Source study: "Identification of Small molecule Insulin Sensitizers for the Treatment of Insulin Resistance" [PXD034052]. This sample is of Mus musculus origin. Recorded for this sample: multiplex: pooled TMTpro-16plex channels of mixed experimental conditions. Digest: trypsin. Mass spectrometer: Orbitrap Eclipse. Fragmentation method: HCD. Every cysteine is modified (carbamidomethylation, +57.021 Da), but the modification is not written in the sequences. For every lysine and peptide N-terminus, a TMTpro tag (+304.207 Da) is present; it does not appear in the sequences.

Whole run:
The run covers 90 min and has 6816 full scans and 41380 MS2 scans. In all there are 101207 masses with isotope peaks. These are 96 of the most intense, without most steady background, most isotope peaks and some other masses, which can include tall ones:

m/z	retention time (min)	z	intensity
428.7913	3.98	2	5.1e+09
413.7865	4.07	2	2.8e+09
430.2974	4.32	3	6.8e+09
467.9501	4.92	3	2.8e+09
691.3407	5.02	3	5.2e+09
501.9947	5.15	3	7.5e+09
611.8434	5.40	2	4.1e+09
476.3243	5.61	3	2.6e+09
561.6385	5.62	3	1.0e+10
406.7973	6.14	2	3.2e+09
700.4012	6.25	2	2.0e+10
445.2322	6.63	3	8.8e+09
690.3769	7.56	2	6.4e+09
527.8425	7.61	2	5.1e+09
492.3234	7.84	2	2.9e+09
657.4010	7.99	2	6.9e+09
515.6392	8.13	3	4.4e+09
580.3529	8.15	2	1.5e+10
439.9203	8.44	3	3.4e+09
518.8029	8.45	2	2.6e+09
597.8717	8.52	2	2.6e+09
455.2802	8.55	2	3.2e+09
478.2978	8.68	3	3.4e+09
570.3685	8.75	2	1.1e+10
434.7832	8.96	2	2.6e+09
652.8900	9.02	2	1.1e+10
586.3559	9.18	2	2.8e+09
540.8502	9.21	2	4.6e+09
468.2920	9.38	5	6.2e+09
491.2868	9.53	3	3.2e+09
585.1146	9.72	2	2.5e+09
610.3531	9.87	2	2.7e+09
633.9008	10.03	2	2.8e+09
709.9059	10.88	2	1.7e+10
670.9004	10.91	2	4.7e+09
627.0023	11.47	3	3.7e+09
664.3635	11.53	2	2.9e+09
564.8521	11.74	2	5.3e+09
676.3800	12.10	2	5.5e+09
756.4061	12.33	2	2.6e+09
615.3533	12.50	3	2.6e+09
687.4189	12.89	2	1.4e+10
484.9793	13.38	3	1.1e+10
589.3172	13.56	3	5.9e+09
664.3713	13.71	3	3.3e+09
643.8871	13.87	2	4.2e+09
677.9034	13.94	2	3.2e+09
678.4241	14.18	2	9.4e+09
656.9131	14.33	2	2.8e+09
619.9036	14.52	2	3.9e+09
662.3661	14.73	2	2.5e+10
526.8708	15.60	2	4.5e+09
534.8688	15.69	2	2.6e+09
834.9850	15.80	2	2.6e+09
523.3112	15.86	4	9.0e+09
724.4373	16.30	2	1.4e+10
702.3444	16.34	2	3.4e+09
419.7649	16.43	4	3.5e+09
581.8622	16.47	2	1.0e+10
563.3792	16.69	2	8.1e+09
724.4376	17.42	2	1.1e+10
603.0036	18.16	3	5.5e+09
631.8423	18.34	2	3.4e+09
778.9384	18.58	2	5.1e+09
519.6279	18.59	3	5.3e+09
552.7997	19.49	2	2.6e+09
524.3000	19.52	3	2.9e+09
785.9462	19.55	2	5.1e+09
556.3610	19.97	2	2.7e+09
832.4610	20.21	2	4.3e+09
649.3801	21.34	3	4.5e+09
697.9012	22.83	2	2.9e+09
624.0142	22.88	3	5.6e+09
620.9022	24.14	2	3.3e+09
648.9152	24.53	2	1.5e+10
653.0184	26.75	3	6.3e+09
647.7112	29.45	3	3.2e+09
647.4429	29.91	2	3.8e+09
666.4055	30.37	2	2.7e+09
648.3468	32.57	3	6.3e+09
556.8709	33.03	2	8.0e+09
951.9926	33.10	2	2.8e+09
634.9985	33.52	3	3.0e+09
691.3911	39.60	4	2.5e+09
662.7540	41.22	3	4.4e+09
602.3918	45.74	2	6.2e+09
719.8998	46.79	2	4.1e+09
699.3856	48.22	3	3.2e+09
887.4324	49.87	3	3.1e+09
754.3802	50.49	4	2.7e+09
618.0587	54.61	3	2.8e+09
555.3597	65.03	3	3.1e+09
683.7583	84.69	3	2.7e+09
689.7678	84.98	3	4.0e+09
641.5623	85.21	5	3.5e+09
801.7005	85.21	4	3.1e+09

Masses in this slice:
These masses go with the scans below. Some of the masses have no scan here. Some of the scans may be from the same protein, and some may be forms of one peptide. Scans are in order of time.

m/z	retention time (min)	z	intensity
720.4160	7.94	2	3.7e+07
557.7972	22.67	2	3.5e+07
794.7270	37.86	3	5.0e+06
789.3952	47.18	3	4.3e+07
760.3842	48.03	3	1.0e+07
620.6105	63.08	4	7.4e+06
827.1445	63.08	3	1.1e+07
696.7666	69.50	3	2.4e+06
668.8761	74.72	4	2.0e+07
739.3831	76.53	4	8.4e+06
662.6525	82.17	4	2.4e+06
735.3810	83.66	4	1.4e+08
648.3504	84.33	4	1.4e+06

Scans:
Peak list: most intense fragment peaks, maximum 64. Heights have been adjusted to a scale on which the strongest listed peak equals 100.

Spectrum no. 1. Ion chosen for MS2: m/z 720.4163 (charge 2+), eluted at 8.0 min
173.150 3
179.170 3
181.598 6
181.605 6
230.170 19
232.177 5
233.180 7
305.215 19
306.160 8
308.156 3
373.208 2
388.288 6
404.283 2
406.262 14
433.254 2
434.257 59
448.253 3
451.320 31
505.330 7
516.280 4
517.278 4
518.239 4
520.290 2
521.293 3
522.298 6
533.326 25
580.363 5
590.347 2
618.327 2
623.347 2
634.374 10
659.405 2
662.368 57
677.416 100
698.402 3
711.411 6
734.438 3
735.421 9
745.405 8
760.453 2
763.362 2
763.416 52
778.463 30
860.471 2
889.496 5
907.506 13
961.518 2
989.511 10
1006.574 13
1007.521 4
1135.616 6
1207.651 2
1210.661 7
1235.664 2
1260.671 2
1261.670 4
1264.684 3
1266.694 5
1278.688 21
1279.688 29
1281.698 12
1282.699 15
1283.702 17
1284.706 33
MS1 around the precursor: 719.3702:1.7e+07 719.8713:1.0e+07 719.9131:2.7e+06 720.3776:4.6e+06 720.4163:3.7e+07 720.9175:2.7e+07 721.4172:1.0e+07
Ranked matches:
1) EVETPEK - 0.95
Fragment assignments:
305.22 → intact tag
406.26 → a1
434.26 → b1
451.32 → y1
505.33 → a2
533.33 → b2
580.36 → y2
634.37 → a3
659.41 → y3-18
662.37 → b3
677.42 → y3
711.41 → precursor-18(2+)
735.42 → a4
745.41 → b4-18
760.45 → y4-18
763.42 → b4
778.46 → y4
860.47 → b5
889.50 → y5-18
907.51 → y5
961.52 → a6
989.51 → b6
1006.57 → y6

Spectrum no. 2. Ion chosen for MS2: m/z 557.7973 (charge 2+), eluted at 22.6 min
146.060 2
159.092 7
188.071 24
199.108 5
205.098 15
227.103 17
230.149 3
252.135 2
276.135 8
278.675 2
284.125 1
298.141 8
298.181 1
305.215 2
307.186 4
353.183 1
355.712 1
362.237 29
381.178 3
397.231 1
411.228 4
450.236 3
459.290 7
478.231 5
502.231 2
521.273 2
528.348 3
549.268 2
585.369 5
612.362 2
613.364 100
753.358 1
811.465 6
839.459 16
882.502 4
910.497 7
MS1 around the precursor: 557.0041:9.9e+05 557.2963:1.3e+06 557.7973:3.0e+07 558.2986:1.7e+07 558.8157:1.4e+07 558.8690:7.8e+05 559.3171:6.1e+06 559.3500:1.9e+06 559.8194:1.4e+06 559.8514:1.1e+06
Ranked matches:
1) GPPGPEAW - 0.98
Fragment assignments:
159.09 → W immonium
199.11 → internal PE-28
205.10 → y1
227.10 → internal PE
252.14 → internal PPG
276.14 → y2
284.13 → internal GPE
298.14 → internal PEA
305.22 → intact tag
362.24 → b1
381.18 → internal PGPE
459.29 → b2
478.23 → internal PPGPE
502.23 → y4
528.35 → a3
549.27 → internal PPGPEA
585.37 → a4
613.36 → b4
753.36 → y7
811.47 → a6
839.46 → b6
882.50 → a7
910.50 → b7

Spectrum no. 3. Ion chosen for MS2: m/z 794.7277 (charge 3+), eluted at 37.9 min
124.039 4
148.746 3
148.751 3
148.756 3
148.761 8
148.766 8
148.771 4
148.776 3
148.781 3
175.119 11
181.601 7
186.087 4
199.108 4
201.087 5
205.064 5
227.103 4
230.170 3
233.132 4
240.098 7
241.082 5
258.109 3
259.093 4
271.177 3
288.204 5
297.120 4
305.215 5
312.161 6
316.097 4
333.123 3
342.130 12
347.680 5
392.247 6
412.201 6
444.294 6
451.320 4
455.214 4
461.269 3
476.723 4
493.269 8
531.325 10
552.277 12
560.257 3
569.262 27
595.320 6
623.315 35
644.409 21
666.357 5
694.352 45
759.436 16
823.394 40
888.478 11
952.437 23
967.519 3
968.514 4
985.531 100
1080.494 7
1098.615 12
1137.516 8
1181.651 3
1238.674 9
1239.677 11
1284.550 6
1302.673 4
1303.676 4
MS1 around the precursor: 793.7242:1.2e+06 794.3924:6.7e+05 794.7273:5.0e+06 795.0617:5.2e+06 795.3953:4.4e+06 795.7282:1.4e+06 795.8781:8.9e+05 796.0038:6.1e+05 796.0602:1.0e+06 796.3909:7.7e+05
Ranked matches:
1) SCAAEEQGM(+15.99)LPEDLSGVIR - 0.99
Fragment assignments:
175.12 → y1
186.09 → internal QG
199.11 → internal PE-28
201.09 → internal AE
205.06 → internal GM(+15.99)
227.10 → internal PE
240.10 → internal EQ-18
241.08 → internal EE-18
258.11 → internal EQ
259.09 → internal EE
271.18 → y2-17
288.20 → y2
305.22 → intact tag
333.12 → internal QGM(+15.99)
342.13 → internal PED
392.25 → b1
444.29 → y4
455.21 → internal LPED
493.27 → y9(2+)
531.33 → y5
552.28 → b2
595.32 → a3
623.32 → b3
644.41 → y6
666.36 → a4
694.35 → b4
759.44 → y7
823.39 → b5
888.48 → y8
952.44 → b6
967.52 → y9-18
968.51 → y9-17
985.53 → y9
1080.49 → b7
1098.62 → y10
1137.52 → b8
1181.65 → y11-64
1238.67 → y12-64
1239.68 → y12-64 iso1
1284.55 → b9
1302.67 → y12
1303.68 → y12 iso1

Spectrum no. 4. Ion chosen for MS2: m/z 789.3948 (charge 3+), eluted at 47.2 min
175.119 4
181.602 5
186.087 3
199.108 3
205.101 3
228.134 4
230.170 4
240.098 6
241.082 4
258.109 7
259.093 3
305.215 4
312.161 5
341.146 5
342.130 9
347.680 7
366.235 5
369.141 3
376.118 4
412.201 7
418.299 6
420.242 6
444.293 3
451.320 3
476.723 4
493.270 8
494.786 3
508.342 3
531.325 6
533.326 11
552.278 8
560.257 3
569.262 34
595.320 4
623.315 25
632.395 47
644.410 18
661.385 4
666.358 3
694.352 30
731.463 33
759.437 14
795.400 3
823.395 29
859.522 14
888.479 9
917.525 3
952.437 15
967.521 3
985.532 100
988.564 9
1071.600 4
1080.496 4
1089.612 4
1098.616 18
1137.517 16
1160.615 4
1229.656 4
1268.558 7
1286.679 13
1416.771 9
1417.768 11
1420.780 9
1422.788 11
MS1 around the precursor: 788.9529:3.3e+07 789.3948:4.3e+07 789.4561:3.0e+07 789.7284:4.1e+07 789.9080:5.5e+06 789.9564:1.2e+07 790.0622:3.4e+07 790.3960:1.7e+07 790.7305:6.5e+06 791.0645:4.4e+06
Relative to scan 3, this peptide measures about 16.00 Da lighter. Shared peaks include that scan's y4, y5, y6, y7, y8, y9, y9(2+) and y10. Moved by the same mass: scan 3's b9 to 1268.56, y12 to 1286.68.
Ranked matches:
1) SCAAEEQGMLPEDLSGVIR - 0.99
Fragment assignments:
175.12 → y1
186.09 → internal QG
240.10 → internal EQ-18
241.08 → internal EE-18
258.11 → internal EQ
259.09 → internal EE
305.22 → intact tag
342.13 → internal PED
444.29 → y4
493.27 → y9(2+)
531.33 → y5
552.28 → b2
595.32 → a3
623.32 → b3
644.41 → y6
666.36 → a4
694.35 → b4
759.44 → y7
795.40 → a5
823.40 → b5
888.48 → y8
952.44 → b6
967.52 → y9-18
985.53 → y9
1080.50 → b7
1098.62 → y10
1137.52 → b8
1229.66 → y11
1268.56 → b9
1286.68 → y12

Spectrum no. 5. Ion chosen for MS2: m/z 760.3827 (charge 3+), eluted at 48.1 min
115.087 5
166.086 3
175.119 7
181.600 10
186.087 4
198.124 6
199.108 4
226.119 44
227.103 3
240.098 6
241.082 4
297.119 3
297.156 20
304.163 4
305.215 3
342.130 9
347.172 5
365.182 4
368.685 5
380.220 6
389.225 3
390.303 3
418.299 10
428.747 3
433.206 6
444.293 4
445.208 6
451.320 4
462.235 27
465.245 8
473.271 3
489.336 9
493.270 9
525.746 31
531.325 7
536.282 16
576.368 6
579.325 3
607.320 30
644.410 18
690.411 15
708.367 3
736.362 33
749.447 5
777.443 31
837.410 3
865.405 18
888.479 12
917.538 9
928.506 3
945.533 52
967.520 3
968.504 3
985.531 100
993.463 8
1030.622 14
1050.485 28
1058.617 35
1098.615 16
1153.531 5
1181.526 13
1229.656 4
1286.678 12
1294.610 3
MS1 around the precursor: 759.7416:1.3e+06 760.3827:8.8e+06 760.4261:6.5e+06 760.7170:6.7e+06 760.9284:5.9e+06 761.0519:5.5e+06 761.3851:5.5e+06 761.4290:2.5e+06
Compared with scan 4, this peptide measures about 87.04 Da lighter. Recurring here: that scan's y5, y6, y8, y9, y9(2+), y10, y11 and y12. Moved by the same mass: scan 4's b2 to 465.25 (b1 here), b3 to 536.28 (b2 here), b4 to 607.32 (b3 here), b5 to 736.36 (b4 here), b6 to 865.41 (b5 here).
Ranked matches:
1) CAAEEQGMLPEDLSGVIR - 0.99
Fragment assignments:
175.12 → y1
186.09 → internal QG
199.11 → internal PE-28
227.10 → internal PE
305.22 → intact tag
342.13 → internal PED
380.22 → y7(2+)
444.29 → y4
465.25 → b1
493.27 → y9(2+)
531.33 → y5
536.28 → b2
579.33 → a3
607.32 → b3
644.41 → y6
708.37 → a4
736.36 → b4
837.41 → a5
865.41 → b5
888.48 → y8
967.52 → y9-18
968.50 → y9-17
985.53 → y9
993.46 → b6
1050.49 → b7
1098.62 → y10
1153.53 → a8
1181.53 → b8
1229.66 → y11
1286.68 → y12
1294.61 → b9

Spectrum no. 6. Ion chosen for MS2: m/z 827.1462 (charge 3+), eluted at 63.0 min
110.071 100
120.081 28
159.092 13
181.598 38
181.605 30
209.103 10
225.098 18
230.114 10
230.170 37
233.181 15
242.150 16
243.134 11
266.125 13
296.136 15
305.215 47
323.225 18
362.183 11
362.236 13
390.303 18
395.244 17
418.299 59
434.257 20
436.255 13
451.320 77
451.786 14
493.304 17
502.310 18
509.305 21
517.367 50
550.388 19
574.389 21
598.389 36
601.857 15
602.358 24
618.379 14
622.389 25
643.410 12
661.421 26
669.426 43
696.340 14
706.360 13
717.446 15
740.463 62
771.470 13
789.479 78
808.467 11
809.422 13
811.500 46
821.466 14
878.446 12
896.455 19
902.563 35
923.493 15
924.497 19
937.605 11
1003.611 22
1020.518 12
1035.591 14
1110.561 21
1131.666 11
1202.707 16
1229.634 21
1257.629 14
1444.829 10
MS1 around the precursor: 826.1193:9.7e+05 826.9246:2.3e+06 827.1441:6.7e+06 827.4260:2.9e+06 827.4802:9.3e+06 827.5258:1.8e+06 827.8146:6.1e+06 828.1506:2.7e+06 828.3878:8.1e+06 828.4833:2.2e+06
Ranked matches:
1) LVGSQLTQALESHAAAFK - 0.99
Fragment assignments:
110.07 → H immonium
120.08 → F immonium
209.10 → internal HA
225.10 → internal SH
230.11 → internal TQ
242.15 → internal QL
243.13 → internal LE
296.14 → internal SHA
305.22 → intact tag
390.30 → a1
418.30 → b1
451.32 → y1
517.37 → b2
574.39 → b3
598.39 → y2
643.41 → b4-18
661.42 → b4
669.43 → y3
740.46 → y4
771.47 → b5-18
789.48 → b5
811.50 → y5
821.47 → precursor-17(3+)
902.56 → b6
1003.61 → b7
1035.59 → y7
1131.67 → b8
1202.71 → b9
1444.83 → b11

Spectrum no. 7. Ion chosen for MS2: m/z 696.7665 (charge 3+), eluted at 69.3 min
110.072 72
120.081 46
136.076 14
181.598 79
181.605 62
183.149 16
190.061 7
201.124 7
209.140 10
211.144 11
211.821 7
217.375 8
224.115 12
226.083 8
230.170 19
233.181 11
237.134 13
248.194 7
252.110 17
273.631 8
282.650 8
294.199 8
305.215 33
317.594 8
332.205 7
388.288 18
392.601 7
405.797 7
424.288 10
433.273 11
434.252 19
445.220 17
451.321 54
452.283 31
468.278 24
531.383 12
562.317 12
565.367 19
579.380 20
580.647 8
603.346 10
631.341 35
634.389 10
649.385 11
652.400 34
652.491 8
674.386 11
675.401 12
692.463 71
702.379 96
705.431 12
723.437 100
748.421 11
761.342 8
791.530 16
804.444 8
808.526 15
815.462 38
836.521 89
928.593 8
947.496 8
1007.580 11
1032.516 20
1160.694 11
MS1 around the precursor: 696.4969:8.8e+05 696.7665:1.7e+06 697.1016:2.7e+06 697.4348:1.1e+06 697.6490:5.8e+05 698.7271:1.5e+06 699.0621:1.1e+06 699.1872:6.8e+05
Ranked matches:
1) FLSALPLNHVLQK - 0.99
Fragment assignments:
110.07 → H immonium
120.08 → F immonium
183.15 → internal LP-28
201.12 → internal LS
209.14 → internal HV-28
211.14 → internal LP
224.12 → internal NH-28
237.13 → internal HV
252.11 → internal NH
305.22 → intact tag
424.29 → a1
451.32 → y1
452.28 → b1
565.37 → b2
579.38 → y2
634.39 → b3-18
649.39 → b9(2+)
652.40 → b3
692.46 → y3
705.43 → b4-18
723.44 → b4
791.53 → y4
808.53 → a5
836.52 → b5
928.59 → y5
1160.69 → b8

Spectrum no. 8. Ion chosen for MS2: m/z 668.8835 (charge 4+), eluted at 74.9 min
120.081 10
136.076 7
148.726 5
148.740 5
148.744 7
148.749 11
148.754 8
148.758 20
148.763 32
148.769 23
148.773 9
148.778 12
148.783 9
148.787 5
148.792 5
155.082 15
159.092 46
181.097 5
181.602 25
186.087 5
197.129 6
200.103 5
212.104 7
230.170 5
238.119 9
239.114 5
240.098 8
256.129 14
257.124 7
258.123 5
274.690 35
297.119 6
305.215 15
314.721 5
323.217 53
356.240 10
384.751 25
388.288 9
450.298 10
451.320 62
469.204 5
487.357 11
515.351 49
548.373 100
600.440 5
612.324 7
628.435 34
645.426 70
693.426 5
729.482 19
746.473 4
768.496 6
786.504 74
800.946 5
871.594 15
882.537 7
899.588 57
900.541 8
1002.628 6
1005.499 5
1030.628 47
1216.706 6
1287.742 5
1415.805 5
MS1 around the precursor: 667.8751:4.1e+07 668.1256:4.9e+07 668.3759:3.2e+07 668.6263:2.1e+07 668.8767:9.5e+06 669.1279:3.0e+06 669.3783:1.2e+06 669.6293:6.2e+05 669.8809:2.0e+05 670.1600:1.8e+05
Ranked matches:
1) PLLTGLMWAQQGATPGTPPK - 0.99
Fragment assignments:
155.08 → internal PG
159.09 → W immonium
186.09 → internal QG
200.10 → internal AQ
238.12 → internal TPG-18
256.13 → internal TPG
257.12 → internal QQ
258.12 → internal WA
274.69 → y2(2+)
305.22 → intact tag
323.22 → y3(2+)
451.32 → y1
487.36 → a2
515.35 → b2
548.37 → y2
600.44 → a3
628.44 → b3
645.43 → y3
729.48 → b4
746.47 → y4
768.50 → b5-18
786.50 → b5
871.59 → a6
882.54 → y6-18
899.59 → b6
900.54 → y6
1002.63 → a7
1030.63 → b7
1216.71 → b8
1287.74 → b9
1415.81 → b10

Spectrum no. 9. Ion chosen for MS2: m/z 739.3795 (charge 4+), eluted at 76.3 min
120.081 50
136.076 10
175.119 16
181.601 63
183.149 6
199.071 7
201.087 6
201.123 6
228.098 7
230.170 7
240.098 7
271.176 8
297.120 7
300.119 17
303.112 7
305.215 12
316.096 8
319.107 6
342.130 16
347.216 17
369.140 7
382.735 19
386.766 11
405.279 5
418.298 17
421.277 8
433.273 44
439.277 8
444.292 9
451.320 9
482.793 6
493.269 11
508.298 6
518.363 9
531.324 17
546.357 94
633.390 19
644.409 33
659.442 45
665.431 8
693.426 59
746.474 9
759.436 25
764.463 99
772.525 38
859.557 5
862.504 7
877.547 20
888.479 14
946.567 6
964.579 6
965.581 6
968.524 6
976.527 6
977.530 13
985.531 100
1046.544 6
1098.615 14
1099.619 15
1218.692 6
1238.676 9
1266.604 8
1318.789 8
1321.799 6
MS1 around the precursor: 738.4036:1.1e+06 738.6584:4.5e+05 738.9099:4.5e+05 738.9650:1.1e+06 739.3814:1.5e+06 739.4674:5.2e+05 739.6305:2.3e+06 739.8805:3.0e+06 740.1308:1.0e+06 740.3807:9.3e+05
Compared with scan 3, this peptide measures about 572.33 Da heavier. Recurring here: that scan's y4, y5, y6, y7, y8, y9, y9(2+) and y10. Moved by the same mass: that scan's b1 to 964.58 (b6 here).
Ranked matches:
1) QLFALSCAAEEQGM(+15.99)LPEDLSGVIR - 0.99
Fragment assignments:
120.08 → F immonium
175.12 → y1
201.09 → internal AE
201.12 → internal LS
271.18 → y2-17
303.11 → internal CAA
305.22 → intact tag
319.11 → internal SCA
342.13 → internal PED
405.28 → a1
433.27 → b1
444.29 → y4
493.27 → y9(2+)
518.36 → a2
531.32 → y5
546.36 → b2
644.41 → y6
665.43 → a3
693.43 → b3
759.44 → y7
764.46 → b4
877.55 → b5
888.48 → y8
946.57 → b6-18
964.58 → b6
965.58 → b6 iso1
985.53 → y9
1098.62 → y10
1099.62 → y10 iso1
1238.68 → y12-64

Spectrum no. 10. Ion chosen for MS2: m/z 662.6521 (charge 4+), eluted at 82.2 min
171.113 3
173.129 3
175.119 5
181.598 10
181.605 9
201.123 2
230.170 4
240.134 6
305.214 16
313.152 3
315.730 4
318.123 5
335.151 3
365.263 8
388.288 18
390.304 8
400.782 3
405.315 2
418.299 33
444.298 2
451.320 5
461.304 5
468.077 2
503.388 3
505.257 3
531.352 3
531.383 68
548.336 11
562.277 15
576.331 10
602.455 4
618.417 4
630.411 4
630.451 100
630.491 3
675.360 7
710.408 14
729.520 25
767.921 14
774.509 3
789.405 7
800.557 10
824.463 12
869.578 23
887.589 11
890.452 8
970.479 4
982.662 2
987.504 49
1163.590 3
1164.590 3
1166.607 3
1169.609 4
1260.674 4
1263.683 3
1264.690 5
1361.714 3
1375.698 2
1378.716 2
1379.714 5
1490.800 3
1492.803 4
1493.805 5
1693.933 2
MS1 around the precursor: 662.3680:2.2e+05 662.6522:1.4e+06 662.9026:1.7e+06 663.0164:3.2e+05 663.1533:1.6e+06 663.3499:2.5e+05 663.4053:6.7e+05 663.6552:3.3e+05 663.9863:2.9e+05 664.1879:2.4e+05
Ranked matches:
1) LIVVASLIDKPTNLGGLCR - 0.99
Fragment assignments:
171.11 → internal VA
173.13 → internal SL-28
175.12 → y1
201.12 → internal SL
305.21 → intact tag
313.15 → internal PTN
318.12 → y2-17
335.15 → y2
390.30 → a1
418.30 → b1
503.39 → a2
505.26 → y4
531.38 → b2
548.34 → internal DK
562.28 → y5
602.46 → a3
630.45 → b3
675.36 → y6
710.41 → y10(2+)
729.52 → b4
767.92 → y11(2+)
774.51 → internal LIDK
789.41 → y7
800.56 → b5
824.46 → y12(2+)
869.58 → b6-18
887.59 → b6
890.45 → y8
970.48 → y9-17
982.66 → b7-18
987.50 → y9

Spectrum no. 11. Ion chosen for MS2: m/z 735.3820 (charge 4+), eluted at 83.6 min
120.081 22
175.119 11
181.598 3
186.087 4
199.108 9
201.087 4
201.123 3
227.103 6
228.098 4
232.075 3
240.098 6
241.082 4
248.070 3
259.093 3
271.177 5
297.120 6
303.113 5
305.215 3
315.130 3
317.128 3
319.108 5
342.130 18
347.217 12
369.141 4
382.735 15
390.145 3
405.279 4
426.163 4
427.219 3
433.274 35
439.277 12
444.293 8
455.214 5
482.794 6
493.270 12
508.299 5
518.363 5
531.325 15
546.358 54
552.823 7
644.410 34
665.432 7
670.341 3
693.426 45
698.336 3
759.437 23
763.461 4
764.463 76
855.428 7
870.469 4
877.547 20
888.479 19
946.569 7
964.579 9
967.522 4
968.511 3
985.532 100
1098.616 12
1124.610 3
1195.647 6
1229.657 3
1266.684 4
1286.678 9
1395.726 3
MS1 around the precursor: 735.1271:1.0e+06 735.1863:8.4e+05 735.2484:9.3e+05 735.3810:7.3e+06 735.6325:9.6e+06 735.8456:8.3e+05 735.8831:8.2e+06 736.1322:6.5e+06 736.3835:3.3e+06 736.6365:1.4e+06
Against scan 9, the neutral mass is about 15.99 Da lighter. Recurring here: scan 9's y4, y5, y6, y7, y8, y9, y9(2+) and y10.
Ranked matches:
1) QLFALSCAAEEQGMLPEDLSGVIR - 0.99
Fragment assignments:
120.08 → F immonium
175.12 → y1
186.09 → internal QG
199.11 → internal PE-28
201.09 → internal AE
201.12 → internal LS
227.10 → internal PE
232.08 → internal CA
241.08 → internal EE-18
248.07 → internal SC
259.09 → internal EE
271.18 → y2-17
297.12 → internal EQG-18
303.11 → internal CAA
305.22 → intact tag
315.13 → internal EQG
317.13 → internal QGM
319.11 → internal SCA
342.13 → internal PED
390.15 → internal SCAA
405.28 → a1
433.27 → b1
444.29 → y4
455.21 → internal LPED
493.27 → y9(2+)
518.36 → a2
531.33 → y5
546.36 → b2
644.41 → y6
665.43 → a3
693.43 → b3
759.44 → y7
764.46 → b4
870.47 → y8-18
877.55 → b5
888.48 → y8
946.57 → b6-18
964.58 → b6
967.52 → y9-18
968.51 → y9-17
985.53 → y9
1098.62 → y10
1124.61 → b7
1195.65 → b8
1229.66 → y11
1266.68 → b9
1286.68 → y12
1395.73 → b10

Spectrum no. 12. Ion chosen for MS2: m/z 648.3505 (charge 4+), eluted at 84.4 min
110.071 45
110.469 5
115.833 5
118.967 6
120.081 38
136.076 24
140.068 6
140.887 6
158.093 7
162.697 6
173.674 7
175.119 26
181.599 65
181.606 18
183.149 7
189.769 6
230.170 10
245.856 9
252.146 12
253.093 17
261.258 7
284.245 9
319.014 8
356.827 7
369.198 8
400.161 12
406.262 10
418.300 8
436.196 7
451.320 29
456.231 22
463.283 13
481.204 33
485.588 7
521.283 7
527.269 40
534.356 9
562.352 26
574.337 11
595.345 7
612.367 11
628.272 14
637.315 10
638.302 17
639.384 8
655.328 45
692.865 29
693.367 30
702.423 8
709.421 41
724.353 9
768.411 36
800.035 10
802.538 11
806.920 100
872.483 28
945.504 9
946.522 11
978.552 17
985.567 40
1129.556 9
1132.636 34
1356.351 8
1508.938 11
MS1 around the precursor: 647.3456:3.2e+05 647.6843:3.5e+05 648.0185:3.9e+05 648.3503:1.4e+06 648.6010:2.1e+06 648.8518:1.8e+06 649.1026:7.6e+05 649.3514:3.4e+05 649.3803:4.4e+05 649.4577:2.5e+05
Ranked matches:
1) TGVFYLFHDLDPLLQASGHR - 0.99
Fragment assignments:
110.07 → H immonium
120.08 → F immonium
136.08 → Y immonium
158.09 → y1-17
175.12 → y1
253.09 → internal HD
369.20 → y3
400.16 → internal FHD
406.26 → b1
456.23 → y4
463.28 → b2
481.20 → internal HDLD
527.27 → y5
534.36 → a3
562.35 → b3
637.32 → y6-18
638.30 → y6-17
655.33 → y6
692.87 → b9(2+)
693.37 → b9(2+) iso1
709.42 → b4
768.41 → y7
806.92 → b11(2+)
872.48 → b5
978.55 → y9
985.57 → b6
1132.64 → b7

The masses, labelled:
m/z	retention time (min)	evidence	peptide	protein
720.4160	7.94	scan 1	EVETPEK	Tlk2
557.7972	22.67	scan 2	GPPGPEAW	Pold1
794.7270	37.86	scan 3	SCAAEEQGM(+15.99)LPEDLSGVIR	Gnai2
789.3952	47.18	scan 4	SCAAEEQGMLPEDLSGVIR	Gnai2
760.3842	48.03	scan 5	CAAEEQGMLPEDLSGVIR	Gnai2
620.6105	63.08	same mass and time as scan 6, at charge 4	LVGSQLTQALESHAAAFK	Mogs
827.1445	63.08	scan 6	LVGSQLTQALESHAAAFK	Mogs
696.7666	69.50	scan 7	FLSALPLNHVLQK	Tarbp1
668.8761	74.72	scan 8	PLLTGLMWAQQGATPGTPPK	Mogs
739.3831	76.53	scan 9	QLFALSCAAEEQGM(+15.99)LPEDLSGVIR	Gnai2
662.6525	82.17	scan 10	LIVVASLIDKPTNLGGLCR	Tarbp1
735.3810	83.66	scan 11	QLFALSCAAEEQGMLPEDLSGVIR	Gnai2
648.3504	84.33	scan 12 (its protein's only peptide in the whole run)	TGVFYLFHDLDPLLQASGHR	Nudt13 (rests on one peptide)

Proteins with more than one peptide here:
- Scans 3, 4, 5, 9 and 11: 3 peptides of Guanine nucleotide-binding protein G(i) subunit alpha-2 (Gnai2, P08752). These scans cover residues 106-129 of its 355 residues.
- Scans 6 and 8: 2 peptides of Mannosyl-oligosaccharide glucosidase (Mogs, Q80UM7). These scans cover residues 112-131 and 349-366 of its 834 residues.
- Scans 7 and 10: 2 peptides of tRNA (guanosine(18)-2'-O)-methyltransferase TARBP1 (Tarbp1, E9Q368). These scans cover residues 799-811 and 1422-1440 of its 1579 residues.